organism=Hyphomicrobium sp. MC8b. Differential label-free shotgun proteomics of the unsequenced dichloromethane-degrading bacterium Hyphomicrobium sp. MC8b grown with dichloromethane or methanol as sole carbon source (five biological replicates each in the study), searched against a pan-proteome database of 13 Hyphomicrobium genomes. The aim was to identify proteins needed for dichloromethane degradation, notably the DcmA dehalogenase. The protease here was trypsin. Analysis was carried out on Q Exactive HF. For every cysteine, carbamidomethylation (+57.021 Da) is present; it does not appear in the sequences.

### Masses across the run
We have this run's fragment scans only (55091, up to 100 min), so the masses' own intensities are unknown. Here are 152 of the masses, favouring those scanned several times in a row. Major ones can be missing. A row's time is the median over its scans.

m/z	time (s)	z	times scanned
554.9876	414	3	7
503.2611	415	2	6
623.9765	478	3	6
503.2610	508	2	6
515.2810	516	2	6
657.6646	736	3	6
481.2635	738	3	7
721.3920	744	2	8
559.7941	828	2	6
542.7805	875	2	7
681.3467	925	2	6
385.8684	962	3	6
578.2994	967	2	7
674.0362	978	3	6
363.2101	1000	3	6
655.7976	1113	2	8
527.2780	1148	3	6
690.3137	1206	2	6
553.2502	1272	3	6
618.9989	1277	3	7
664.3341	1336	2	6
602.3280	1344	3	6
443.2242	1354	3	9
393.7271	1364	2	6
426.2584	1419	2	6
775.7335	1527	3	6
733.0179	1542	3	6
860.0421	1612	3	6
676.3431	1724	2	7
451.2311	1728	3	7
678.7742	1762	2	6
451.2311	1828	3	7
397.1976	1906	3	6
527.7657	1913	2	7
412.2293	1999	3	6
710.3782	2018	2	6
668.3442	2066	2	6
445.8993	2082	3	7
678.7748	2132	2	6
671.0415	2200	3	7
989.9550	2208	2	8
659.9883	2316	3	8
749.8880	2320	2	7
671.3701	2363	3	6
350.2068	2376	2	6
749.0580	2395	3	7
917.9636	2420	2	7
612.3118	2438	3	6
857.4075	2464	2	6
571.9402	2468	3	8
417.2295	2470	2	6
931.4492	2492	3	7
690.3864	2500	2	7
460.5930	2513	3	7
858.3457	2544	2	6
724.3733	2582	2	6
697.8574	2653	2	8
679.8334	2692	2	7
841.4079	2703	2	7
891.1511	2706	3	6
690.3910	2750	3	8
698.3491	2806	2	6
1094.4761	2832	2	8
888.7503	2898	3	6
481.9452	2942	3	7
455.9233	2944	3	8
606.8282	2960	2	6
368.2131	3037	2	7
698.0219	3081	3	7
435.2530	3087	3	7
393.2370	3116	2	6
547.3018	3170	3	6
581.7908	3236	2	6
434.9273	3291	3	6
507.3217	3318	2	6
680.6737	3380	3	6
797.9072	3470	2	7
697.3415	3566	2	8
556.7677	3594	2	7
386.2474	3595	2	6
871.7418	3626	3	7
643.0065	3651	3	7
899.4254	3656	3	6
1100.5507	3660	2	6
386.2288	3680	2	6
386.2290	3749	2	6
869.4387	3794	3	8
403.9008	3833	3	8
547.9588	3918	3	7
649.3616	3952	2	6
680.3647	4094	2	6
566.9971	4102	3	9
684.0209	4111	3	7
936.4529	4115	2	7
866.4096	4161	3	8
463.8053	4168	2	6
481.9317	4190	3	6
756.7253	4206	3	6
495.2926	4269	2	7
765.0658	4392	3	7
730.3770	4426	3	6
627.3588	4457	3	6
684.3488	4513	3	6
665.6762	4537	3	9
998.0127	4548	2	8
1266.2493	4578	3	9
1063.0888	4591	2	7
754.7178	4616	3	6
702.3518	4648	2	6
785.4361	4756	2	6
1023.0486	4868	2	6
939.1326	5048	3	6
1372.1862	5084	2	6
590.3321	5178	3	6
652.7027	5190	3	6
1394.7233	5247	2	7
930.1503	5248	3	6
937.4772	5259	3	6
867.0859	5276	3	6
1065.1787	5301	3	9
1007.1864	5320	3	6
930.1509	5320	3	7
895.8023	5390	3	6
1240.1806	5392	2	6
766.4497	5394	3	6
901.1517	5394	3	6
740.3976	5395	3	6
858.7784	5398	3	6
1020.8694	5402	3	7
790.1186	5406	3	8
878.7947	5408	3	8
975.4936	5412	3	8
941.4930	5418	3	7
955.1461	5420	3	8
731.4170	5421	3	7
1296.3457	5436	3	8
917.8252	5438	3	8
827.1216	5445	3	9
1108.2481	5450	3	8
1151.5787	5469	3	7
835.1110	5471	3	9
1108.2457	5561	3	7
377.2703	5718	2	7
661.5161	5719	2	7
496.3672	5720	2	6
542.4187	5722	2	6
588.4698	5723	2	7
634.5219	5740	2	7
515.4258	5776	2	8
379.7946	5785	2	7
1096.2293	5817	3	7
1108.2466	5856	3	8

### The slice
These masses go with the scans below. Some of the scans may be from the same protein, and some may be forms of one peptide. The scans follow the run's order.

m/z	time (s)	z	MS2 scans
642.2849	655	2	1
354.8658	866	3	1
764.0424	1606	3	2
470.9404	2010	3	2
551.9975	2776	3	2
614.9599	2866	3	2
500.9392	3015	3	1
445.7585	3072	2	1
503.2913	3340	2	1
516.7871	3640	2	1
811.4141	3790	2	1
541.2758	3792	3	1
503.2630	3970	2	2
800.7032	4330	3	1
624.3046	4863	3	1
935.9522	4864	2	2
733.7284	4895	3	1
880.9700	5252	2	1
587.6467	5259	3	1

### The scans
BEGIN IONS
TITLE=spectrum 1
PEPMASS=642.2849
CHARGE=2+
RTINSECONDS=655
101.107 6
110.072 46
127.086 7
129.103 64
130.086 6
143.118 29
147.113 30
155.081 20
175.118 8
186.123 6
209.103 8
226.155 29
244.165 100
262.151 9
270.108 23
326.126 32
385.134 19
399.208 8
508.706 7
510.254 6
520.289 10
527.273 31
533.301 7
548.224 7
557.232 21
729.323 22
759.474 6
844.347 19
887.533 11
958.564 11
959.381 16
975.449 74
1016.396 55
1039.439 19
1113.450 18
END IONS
Proposed peptide: GLPGDDSDQH(+15.99)AR [0.65]
Assignments: y1 at 175.118; y3 at 399.208; y4 at 527.273; y6 at 729.323; y7 at 844.347; y8 at 959.381; y9 at 1016.396; y9 2+ at 508.706; y10 at 1113.450; y10 2+ at 557.232; y10-H2O 2+ at 548.224; a2 at 143.118; int. PGD at 270.108; int. PGDD at 385.134; imm. H at 110.072

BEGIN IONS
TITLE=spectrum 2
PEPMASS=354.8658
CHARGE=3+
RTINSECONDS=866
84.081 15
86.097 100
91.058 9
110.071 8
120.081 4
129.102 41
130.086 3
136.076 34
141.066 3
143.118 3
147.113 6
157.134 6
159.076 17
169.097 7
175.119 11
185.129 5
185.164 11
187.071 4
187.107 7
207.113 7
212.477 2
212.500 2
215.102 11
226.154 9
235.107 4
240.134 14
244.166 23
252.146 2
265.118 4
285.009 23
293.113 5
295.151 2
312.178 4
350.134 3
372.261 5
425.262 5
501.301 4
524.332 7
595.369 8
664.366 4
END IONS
Proposed peptide: IVDAYEKPK [0.99]
Assignments: y1 at 147.113; y2 at 244.166; y3 at 372.261; y4 at 501.301; y5 at 664.366; y1-H2O at 129.102; y1-NH3 at 130.086; y2-H2O at 226.154; a2 at 185.164; int. DA-CO at 159.076; int. DA at 187.071; int. VD-CO at 187.107; int. AY-CO at 207.113; int. VD at 215.102; int. AY at 235.107; int. YE-CO at 265.118; int. YE at 293.113; int. DAY at 350.134; imm. K-NH3 at 84.081; imm. L/I at 86.097; imm. Y at 136.076

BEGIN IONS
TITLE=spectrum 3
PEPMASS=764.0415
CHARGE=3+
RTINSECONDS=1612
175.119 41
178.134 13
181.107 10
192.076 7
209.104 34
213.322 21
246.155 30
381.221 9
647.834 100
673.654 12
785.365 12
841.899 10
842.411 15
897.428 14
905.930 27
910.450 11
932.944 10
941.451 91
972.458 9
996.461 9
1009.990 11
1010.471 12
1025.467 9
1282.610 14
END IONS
Proposed peptide: LSAHAQICDLRDDQIQNHR [0.99]
Assignments: y1 at 175.119; y7 at 910.450; y8 at 1025.467; y10 2+ at 647.834; y12 2+ at 785.365; y13 2+ at 841.899; y14 2+ at 905.930; y15 2+ at 941.451; y16 2+ at 1009.990; y16 3+ at 673.654; b9 at 996.461; b16 2+ at 932.944; y14-NH3 2+ at 897.428; int. AH-CO at 181.107; int. AH at 209.104

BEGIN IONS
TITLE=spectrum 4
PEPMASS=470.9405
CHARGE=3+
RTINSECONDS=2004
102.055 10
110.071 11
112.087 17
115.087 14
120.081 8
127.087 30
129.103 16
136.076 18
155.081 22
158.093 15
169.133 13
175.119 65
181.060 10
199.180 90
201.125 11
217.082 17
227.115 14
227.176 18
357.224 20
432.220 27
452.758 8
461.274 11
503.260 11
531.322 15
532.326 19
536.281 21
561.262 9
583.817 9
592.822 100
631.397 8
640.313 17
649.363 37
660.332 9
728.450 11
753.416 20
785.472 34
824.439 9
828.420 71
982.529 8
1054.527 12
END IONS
Proposed peptide: IILSRPAVEAGER [0.99]
Assignments: y1 at 175.119; y4 at 432.220; y5 at 561.262; y6 at 660.332; y8 at 828.420; y10 2+ at 536.281; y11 2+ at 592.822; y12 2+ at 649.363; b2 at 227.176; y1-NH3 at 158.093; y10-NH3 at 1054.527; y11-H2O 2+ at 583.817; a2 at 199.180; int. LS at 201.125; int. LSR at 357.224; imm. E at 102.055; imm. R-NH3 at 112.087

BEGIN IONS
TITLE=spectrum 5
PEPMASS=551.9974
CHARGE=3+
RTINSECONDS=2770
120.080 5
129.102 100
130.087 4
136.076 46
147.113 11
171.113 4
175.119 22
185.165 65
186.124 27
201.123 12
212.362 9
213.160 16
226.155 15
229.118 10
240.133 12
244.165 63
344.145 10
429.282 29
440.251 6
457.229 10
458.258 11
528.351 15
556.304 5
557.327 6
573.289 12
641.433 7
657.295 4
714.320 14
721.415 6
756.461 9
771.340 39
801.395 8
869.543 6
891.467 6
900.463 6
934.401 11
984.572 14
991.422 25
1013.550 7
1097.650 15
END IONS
Proposed peptide: IVSEKLDIDLVGKPK [0.99]
Assignments: y1 at 147.113; y2 at 244.165; y4 at 429.282; y5 at 528.351; y6 at 641.433; y7 at 756.461; y8 at 869.543; y9 at 984.572; y10 at 1097.650; y13 2+ at 721.415; b2 at 213.160; b5 at 557.327; b9 at 1013.550; y1-H2O at 129.102; y1-NH3 at 130.087; y2-H2O at 226.155; a2 at 185.165; int. DID at 344.145; int. LDID at 457.229; int. SEKL at 458.258

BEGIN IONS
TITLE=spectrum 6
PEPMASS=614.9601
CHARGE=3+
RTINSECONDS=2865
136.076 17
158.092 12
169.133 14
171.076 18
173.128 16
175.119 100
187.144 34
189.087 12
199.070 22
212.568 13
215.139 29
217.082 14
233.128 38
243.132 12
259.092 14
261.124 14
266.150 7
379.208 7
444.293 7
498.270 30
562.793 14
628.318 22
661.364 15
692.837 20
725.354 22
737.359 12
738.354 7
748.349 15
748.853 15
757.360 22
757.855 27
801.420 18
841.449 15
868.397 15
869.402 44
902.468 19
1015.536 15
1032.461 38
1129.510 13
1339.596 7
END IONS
Proposed peptide: ESIEEMEHADRLIDR [0.99]
Assignments: y1 at 175.119; y8 2+ at 498.270; y9 2+ at 562.793; y10 2+ at 628.318; y11 2+ at 692.837; y12 2+ at 757.360; b2 at 217.082; y1-NH3 at 158.092; y7-NH3 at 841.449; y12-H2O 2+ at 748.349; y12-NH3 2+ at 748.853; b2-H2O at 199.070; a2 at 189.087; y12 2+ 13C at 757.855

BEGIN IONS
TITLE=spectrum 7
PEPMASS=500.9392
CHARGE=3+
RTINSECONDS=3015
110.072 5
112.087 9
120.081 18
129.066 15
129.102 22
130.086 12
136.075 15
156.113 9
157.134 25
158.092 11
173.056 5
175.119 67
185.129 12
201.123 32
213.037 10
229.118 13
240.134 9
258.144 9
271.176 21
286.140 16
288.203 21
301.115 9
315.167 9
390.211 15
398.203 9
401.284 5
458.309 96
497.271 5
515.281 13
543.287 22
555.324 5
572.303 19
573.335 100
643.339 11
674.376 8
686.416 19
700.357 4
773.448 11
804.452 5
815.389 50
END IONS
Proposed peptide: KGETVGAGDIDGLIR [0.99]
Assignments: y1 at 175.119; y2 at 288.203; y3 at 401.284; y4 at 458.309; y5 at 573.335; y6 at 686.416; b3 at 315.167; b5 at 515.281; b5 2+ at 258.144; b6 at 572.303; b7 at 643.339; b8 at 700.357; b9 at 815.389; y1-NH3 at 158.092; y2-NH3 at 271.176; y5-H2O at 555.324; b4-H2O at 398.203; b5-H2O at 497.271; int. GA at 129.066; int. GD at 173.056; int. TV at 201.123; int. DI at 229.118; int. GDI at 286.140; int. GAGD at 301.115; imm. R-NH3 at 112.087

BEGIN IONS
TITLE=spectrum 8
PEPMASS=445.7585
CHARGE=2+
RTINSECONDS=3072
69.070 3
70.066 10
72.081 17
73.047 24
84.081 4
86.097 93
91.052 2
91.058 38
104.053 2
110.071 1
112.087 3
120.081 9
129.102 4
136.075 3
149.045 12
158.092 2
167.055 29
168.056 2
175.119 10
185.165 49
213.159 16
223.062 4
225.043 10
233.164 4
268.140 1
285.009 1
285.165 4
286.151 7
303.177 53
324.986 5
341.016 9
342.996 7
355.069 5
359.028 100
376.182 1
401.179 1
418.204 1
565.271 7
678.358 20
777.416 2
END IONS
Proposed peptide: IVLFDQR [0.99]
Assignments: y1 at 175.119; y2 at 303.177; y3 at 418.204; y4 at 565.271; y5 at 678.358; b2 at 213.159; y1-NH3 at 158.092; y2-H2O at 285.165; y2-NH3 at 286.151; y3-NH3 at 401.179; a2 at 185.165; imm. V at 72.081; imm. L/I at 86.097; imm. R-NH3 at 112.087; imm. F at 120.081

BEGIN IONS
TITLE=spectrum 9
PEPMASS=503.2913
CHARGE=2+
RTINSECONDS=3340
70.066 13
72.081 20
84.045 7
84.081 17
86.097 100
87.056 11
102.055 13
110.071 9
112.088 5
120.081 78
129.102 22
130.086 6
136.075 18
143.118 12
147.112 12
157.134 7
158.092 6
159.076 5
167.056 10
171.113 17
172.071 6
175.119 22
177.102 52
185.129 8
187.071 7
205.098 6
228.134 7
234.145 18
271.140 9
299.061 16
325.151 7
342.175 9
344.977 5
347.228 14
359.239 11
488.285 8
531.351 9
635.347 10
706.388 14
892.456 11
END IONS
Proposed peptide: GFNGVAILSK [0.70]; alternatively GFNGVALLSK [0.30]
These differ only by I and L, which have the same mass.
Assignments, assuming the first: y1 at 147.112; y2 at 234.145; y3 at 347.228; y5 at 531.351; b2 at 205.098; y1-H2O at 129.102; y1-NH3 at 130.086; a2 at 177.102; int. AI-CO at 157.134; int. NG at 172.071; int. AI at 185.129; int. GVA at 228.134; int. NGV at 271.140; int. NGVA at 342.175; imm. V at 72.081; imm. K-NH3 at 84.081; imm. L/I at 86.097; imm. N at 87.056; imm. F at 120.081
Probable second peptide in the scan: LGEAFEALR [z=2] - b2 at 171.113; y1 at 175.119; y3 at 359.239; y4 at 488.285; y5 at 635.347; y6 at 706.388; y8 at 892.456

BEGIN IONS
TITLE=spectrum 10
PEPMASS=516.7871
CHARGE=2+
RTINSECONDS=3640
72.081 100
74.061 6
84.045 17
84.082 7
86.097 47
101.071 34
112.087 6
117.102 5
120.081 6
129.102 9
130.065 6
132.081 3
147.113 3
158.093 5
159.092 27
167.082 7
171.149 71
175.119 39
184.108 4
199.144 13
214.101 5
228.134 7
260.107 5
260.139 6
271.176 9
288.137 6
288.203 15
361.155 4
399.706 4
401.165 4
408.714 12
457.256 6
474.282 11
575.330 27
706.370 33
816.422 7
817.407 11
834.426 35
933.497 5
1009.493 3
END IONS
Proposed peptide: VVQMTWLR [0.99]
Assignments: y1 at 175.119; y2 at 288.203; y3 at 474.282; y4 at 575.330; y5 at 706.370; y6 at 834.426; y7 at 933.497; b2 at 199.144; y1-NH3 at 158.093; y2-NH3 at 271.176; y3-NH3 at 457.256; y6-H2O at 816.422; y6-NH3 at 817.407; y6-H2O 2+ at 408.714; a2 at 171.149; int. VQ at 228.134; int. QM at 260.107; int. TW-CO at 260.139; int. TW at 288.137; int. QMT at 361.155; imm. V at 72.081; imm. T at 74.061; imm. Q-NH3 at 84.045; imm. L/I at 86.097; imm. Q at 101.071; imm. R-NH3 at 112.087; imm. W at 159.092

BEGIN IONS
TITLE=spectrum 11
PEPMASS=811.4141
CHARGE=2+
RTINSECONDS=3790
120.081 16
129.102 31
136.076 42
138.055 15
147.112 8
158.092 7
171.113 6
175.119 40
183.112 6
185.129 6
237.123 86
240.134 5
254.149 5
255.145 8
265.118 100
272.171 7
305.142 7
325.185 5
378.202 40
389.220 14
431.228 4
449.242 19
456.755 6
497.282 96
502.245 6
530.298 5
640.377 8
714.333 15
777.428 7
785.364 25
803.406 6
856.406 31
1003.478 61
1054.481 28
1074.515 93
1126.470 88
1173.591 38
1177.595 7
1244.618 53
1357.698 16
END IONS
Proposed peptide: TYIAVAFAAHCLER [0.99]
Assignments: y1 at 175.119; y5 at 714.333; y6 at 785.364; y7 at 856.406; y8 at 1003.478; y8 2+ at 502.245; y9 at 1074.515; y10 at 1173.591; y11 at 1244.618; y12 at 1357.698; b2 at 265.118; b3 at 378.202; b4 at 449.242; y1-NH3 at 158.092; b4-H2O at 431.228; b5-H2O at 530.298; a2 at 237.123; int. AV at 171.113; int. IA at 185.129; int. AVAF at 389.220; imm. F at 120.081; imm. Y at 136.076

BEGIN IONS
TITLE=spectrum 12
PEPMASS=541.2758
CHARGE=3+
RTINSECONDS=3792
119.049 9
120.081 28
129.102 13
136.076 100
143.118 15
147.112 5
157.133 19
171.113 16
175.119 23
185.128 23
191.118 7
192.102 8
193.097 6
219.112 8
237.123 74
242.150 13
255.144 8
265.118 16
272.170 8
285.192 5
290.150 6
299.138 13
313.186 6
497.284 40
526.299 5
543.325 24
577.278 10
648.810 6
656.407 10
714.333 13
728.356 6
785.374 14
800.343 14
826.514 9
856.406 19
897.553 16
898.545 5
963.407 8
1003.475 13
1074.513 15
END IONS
Same neutral mass as scan 11, in a different charge state and at about the same time. Shared peaks include that scan's b2, y1, y5, y6, y7, y8 and y9.
Proposed peptide: TYIAVAFAAHCLER [0.99]
Assignments: y1 at 175.119; y4 at 577.278; y5 at 714.333; y6 at 785.374; y7 at 856.406; y8 at 1003.475; y9 at 1074.513; b2 at 265.118; a2 at 237.123; int. AV-CO at 143.118; int. IA-CO at 157.133; int. AV at 171.113; int. IA at 185.128; int. AF-CO at 191.118; int. AF at 219.112; int. AVA at 242.150; int. AFA at 290.150; imm. F at 120.081; imm. Y at 136.076

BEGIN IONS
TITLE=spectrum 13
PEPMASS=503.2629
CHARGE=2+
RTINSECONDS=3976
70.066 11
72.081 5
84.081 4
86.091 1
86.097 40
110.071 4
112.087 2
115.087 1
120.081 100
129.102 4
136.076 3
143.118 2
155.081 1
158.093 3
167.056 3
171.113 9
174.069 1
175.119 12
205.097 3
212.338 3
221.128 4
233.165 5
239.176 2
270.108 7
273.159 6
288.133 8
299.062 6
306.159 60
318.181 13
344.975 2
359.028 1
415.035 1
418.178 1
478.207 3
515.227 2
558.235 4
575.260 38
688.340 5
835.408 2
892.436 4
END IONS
Proposed peptide: LGFLPGDMR [0.99]
Assignments: y1 at 175.119; y2 at 306.159; y4 at 478.207; y5 at 575.260; y5 2+ at 288.133; y6 at 688.340; y7 at 835.408; y8 at 892.436; b2 at 171.113; b3 at 318.181; y1-NH3 at 158.093; y5-NH3 at 558.235; a2 at 143.118; int. PG at 155.081; int. GF at 205.097; int. PGD at 270.108; imm. P at 70.066; imm. L/I at 86.097; imm. R-NH3 at 112.087; imm. F at 120.081

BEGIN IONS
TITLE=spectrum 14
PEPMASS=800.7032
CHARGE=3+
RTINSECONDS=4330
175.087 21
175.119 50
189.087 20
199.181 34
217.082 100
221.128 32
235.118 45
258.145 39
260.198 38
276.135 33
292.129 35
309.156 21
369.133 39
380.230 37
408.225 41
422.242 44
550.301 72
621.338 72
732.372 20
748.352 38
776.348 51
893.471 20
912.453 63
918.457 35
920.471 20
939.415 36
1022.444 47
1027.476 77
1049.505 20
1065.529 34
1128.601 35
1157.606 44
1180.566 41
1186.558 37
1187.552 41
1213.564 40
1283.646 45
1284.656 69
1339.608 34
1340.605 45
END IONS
Proposed peptide: ACHPGPGVYTFWDYQAGAFQK [0.90]
Assignments: y3 at 422.242; y5 at 550.301; y6 at 621.338; y8 at 912.453; y9 at 1027.476; y10 at 1213.564; b3 at 369.133; b8 at 776.348; b9 at 939.415; b11 at 1187.552; y2-NH3 at 258.145; y7-NH3 at 732.372; b10-H2O at 1022.444; a8 at 748.352; int. GAF at 276.135; int. PGPG at 309.156; int. PGPGV at 408.225

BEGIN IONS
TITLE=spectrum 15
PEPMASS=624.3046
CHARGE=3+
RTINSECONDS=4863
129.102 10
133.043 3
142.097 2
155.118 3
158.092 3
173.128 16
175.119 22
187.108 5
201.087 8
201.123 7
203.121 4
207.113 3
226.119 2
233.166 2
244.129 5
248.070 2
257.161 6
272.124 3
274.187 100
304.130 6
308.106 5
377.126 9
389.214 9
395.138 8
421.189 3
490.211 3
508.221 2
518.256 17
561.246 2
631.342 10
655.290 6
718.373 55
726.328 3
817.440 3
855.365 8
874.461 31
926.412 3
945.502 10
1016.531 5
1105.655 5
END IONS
Proposed peptide: FSCFLAEAAGVSIEDVR [0.98]
Assignments: y1 at 175.119; y2 at 274.187; y3 at 389.214; y4 at 518.256; y5 at 631.342; y6 at 718.373; y7 at 817.440; y8 at 874.461; y9 at 945.502; y10 at 1016.531; b3 at 395.138; b5 at 655.290; b6 at 726.328; b7 at 855.365; b8 at 926.412; y1-NH3 at 158.092; y2-NH3 at 257.161; b3-H2O at 377.126; a2 at 207.113; int. SI-CO at 173.128; int. VS at 187.108; int. AE at 201.087; int. SI at 201.123; int. GVS-H2O at 226.119; int. GVS at 244.129; int. SC at 248.070; int. AEA at 272.124; int. CF at 308.106; int. CFL at 421.189; int. SCFL at 508.221; imm. C(cam) at 133.043

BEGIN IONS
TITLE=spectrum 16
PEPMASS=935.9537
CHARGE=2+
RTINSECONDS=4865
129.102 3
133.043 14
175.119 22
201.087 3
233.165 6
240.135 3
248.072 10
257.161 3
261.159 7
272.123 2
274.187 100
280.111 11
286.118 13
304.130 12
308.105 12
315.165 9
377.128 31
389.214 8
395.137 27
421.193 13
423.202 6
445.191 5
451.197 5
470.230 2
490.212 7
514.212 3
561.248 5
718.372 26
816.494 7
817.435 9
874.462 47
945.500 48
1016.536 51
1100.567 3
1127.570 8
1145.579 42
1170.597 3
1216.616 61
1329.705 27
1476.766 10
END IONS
The same neutral mass as scan 15, at another charge and at about the same time. The peaks in common include that scan's y1, y2, y3, y6, y7, y8, y9 and y10.
Proposed peptide: FSCFLAEAAGVSIEDVR [0.99]
Assignments: y1 at 175.119; y2 at 274.187; y3 at 389.214; y6 at 718.372; y7 at 817.435; y8 at 874.462; y9 at 945.500; y10 at 1016.536; y11 at 1145.579; y12 at 1216.616; y13 at 1329.705; y14 at 1476.766; b3 at 395.137; y2-NH3 at 257.161; y11-H2O at 1127.570; b3-H2O at 377.128; int. AE at 201.087; int. FL-CO at 233.165; int. SC at 248.072; int. FL at 261.159; int. AEA at 272.123; int. CF-CO at 280.111; int. CF at 308.105; int. AGVS at 315.165; int. CFL at 421.193; int. SIED at 445.191; imm. C(cam) at 133.043

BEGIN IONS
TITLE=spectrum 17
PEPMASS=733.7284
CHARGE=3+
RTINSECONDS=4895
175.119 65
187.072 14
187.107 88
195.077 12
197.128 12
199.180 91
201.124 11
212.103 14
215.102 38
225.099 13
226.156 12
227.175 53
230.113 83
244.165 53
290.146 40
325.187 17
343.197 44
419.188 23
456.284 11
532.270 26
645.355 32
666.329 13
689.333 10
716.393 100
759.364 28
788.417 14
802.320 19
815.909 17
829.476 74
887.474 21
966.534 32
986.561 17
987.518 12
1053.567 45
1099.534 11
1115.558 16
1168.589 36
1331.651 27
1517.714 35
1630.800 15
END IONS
Proposed peptide: LLTQLLGEYDSHLALIEDR [0.99]
Assignments: y1 at 175.119; y2 at 290.146; y3 at 419.188; y4 at 532.270; y5 at 645.355; y6 at 716.393; y7 at 829.476; y8 at 966.534; y9 at 1053.567; y10 at 1168.589; y11 at 1331.651; y11 2+ at 666.329; y13 at 1517.714; y13 2+ at 759.364; y14 at 1630.800; y14 2+ at 815.909; b2 at 227.175; b4 at 456.284; a2 at 199.180; int. GE at 187.072; int. TQ-H2O at 212.103; int. SH at 225.099; int. TQ at 230.113; int. LTQ-H2O at 325.187; int. LTQ at 343.197

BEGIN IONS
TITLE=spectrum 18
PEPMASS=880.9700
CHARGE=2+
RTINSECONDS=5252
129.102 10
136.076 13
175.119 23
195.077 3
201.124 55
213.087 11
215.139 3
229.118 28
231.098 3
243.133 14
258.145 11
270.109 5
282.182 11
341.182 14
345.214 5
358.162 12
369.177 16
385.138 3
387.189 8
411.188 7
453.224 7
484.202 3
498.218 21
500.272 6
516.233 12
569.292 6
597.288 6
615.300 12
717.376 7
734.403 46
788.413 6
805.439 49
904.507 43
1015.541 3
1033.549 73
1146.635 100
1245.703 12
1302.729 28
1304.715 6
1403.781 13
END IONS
Proposed peptide: DIETGVIEVAPLAFMR [0.99]
Assignments: y1 at 175.119; y3 at 453.224; y6 at 734.403; y7 at 805.439; y8 at 904.507; y9 at 1033.549; y10 at 1146.635; y11 at 1245.703; y12 at 1302.729; y13 at 1403.781; b2 at 229.118; b3 at 358.162; b5 at 516.233; b6 at 615.300; y6-NH3 at 717.376; y7-NH3 at 788.413; y9-H2O at 1015.541; b5-H2O at 498.218; b6-H2O at 597.288; a2 at 201.124; int. ET-H2O at 213.087; int. IE-CO at 215.139; int. ET at 231.098; int. IE at 243.133; int. TGV at 258.145; int. APL at 282.182; int. ETGV at 387.189

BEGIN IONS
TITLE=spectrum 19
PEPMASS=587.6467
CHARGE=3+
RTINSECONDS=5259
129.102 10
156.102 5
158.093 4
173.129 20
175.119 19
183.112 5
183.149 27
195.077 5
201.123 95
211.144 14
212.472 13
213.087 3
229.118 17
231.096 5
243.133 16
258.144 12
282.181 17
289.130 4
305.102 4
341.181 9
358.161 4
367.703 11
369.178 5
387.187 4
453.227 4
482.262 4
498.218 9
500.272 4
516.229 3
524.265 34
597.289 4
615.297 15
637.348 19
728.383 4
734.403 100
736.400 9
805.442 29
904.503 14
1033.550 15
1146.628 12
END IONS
The same neutral mass as scan 18, in a different charge state and at about the same time. Shared peaks include scan 18's b6, y1, y3, y6, y7, y8, y9 and y10.
Proposed peptide: DIETGVIEVAPLAFMR [0.99]
Assignments: y1 at 175.119; y3 at 453.227; y4 at 524.265; y5 at 637.348; y6 at 734.403; y6 2+ at 367.703; y7 at 805.442; y8 at 904.503; y9 at 1033.550; y10 at 1146.628; b2 at 229.118; b3 at 358.161; b5 at 516.229; b6 at 615.297; b7 at 728.383; y1-NH3 at 158.093; y2-NH3 at 289.130; b5-H2O at 498.218; b6-H2O at 597.289; a2 at 201.123; int. PL-CO at 183.149; int. PL at 211.144; int. ET-H2O at 213.087; int. ET at 231.096; int. IE at 243.133; int. TGV at 258.144; int. APL at 282.181; int. ETGV at 387.187

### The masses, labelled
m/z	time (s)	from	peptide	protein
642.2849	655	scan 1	GLPGDDSDQH(+15.99)AR (uncertain)	Exodeoxyribonuclease III (N0BAK2), if the peptide is right
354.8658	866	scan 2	IVDAYEKPK	PhoH-like protein (N0B8N8)
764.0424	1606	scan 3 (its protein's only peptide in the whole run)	LSAHAQICDLRDDQIQNHR	Uncharacterized protein (N0B4E3) (rests on one peptide)
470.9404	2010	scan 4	IILSRPAVEAGER	PhoH-like protein (N0B8N8)
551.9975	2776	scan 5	IVSEKLDIDLVGKPK	2OG-Fe(II) oxygenase superfamily protein (A0A1I7NSG9)
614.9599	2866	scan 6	ESIEEMEHADRLIDR	-
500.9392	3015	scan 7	KGETVGAGDIDGLIR	PhoH-like protein (N0B8N8)
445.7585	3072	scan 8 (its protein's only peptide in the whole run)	IVLFDQR	Proline iminopeptidase (A0A1I7MXM6) (rests on one peptide)
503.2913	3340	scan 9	GFNGVAILSK (I or L uncertain)	Exodeoxyribonuclease III (N0BAK2)
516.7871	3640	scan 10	VVQMTWLR	2OG-Fe(II) oxygenase superfamily protein (A0A1I7NSG9)
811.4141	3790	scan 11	TYIAVAFAAHCLER	PhoH-like protein (N0B8N8)
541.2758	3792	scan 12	TYIAVAFAAHCLER	PhoH-like protein (N0B8N8)
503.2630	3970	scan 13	LGFLPGDMR	PhoH-like protein (N0B8N8)
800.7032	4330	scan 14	ACHPGPGVYTFWDYQAGAFQK	Exodeoxyribonuclease III (N0BAK2)
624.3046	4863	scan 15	FSCFLAEAAGVSIEDVR	-
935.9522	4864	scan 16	FSCFLAEAAGVSIEDVR	-
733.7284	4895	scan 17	LLTQLLGEYDSHLALIEDR	PhoH-like protein (N0B8N8)
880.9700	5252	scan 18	DIETGVIEVAPLAFMR	a variant or close relative of PhoH-like protein (N0B8N8)
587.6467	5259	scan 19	DIETGVIEVAPLAFMR	a variant or close relative of PhoH-like protein (N0B8N8)

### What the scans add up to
- Scans 2, 4, 7, 11, 12, 13, 17, 18 and 19: 7 peptides of PhoH-like protein (HYPDE_41533, N0B8N8, Hyphomicrobium denitrificans) or of its close relatives.
- Scans 5 and 10: 2 peptides of 2OG-Fe(II) oxygenase superfamily protein (SAMN04488557_3222, A0A1I7NSG9, Hyphomicrobium facile). These scans cover residues 79-93 and 180-187 of its 212 residues.
- Scans 9 and 14: 2 peptides of Exodeoxyribonuclease III (HYPDE_29303, N0BAK2, Hyphomicrobium denitrificans). These scans cover residues 61-70 and 194-214 of its 260 residues. Scan 1 may belong here too.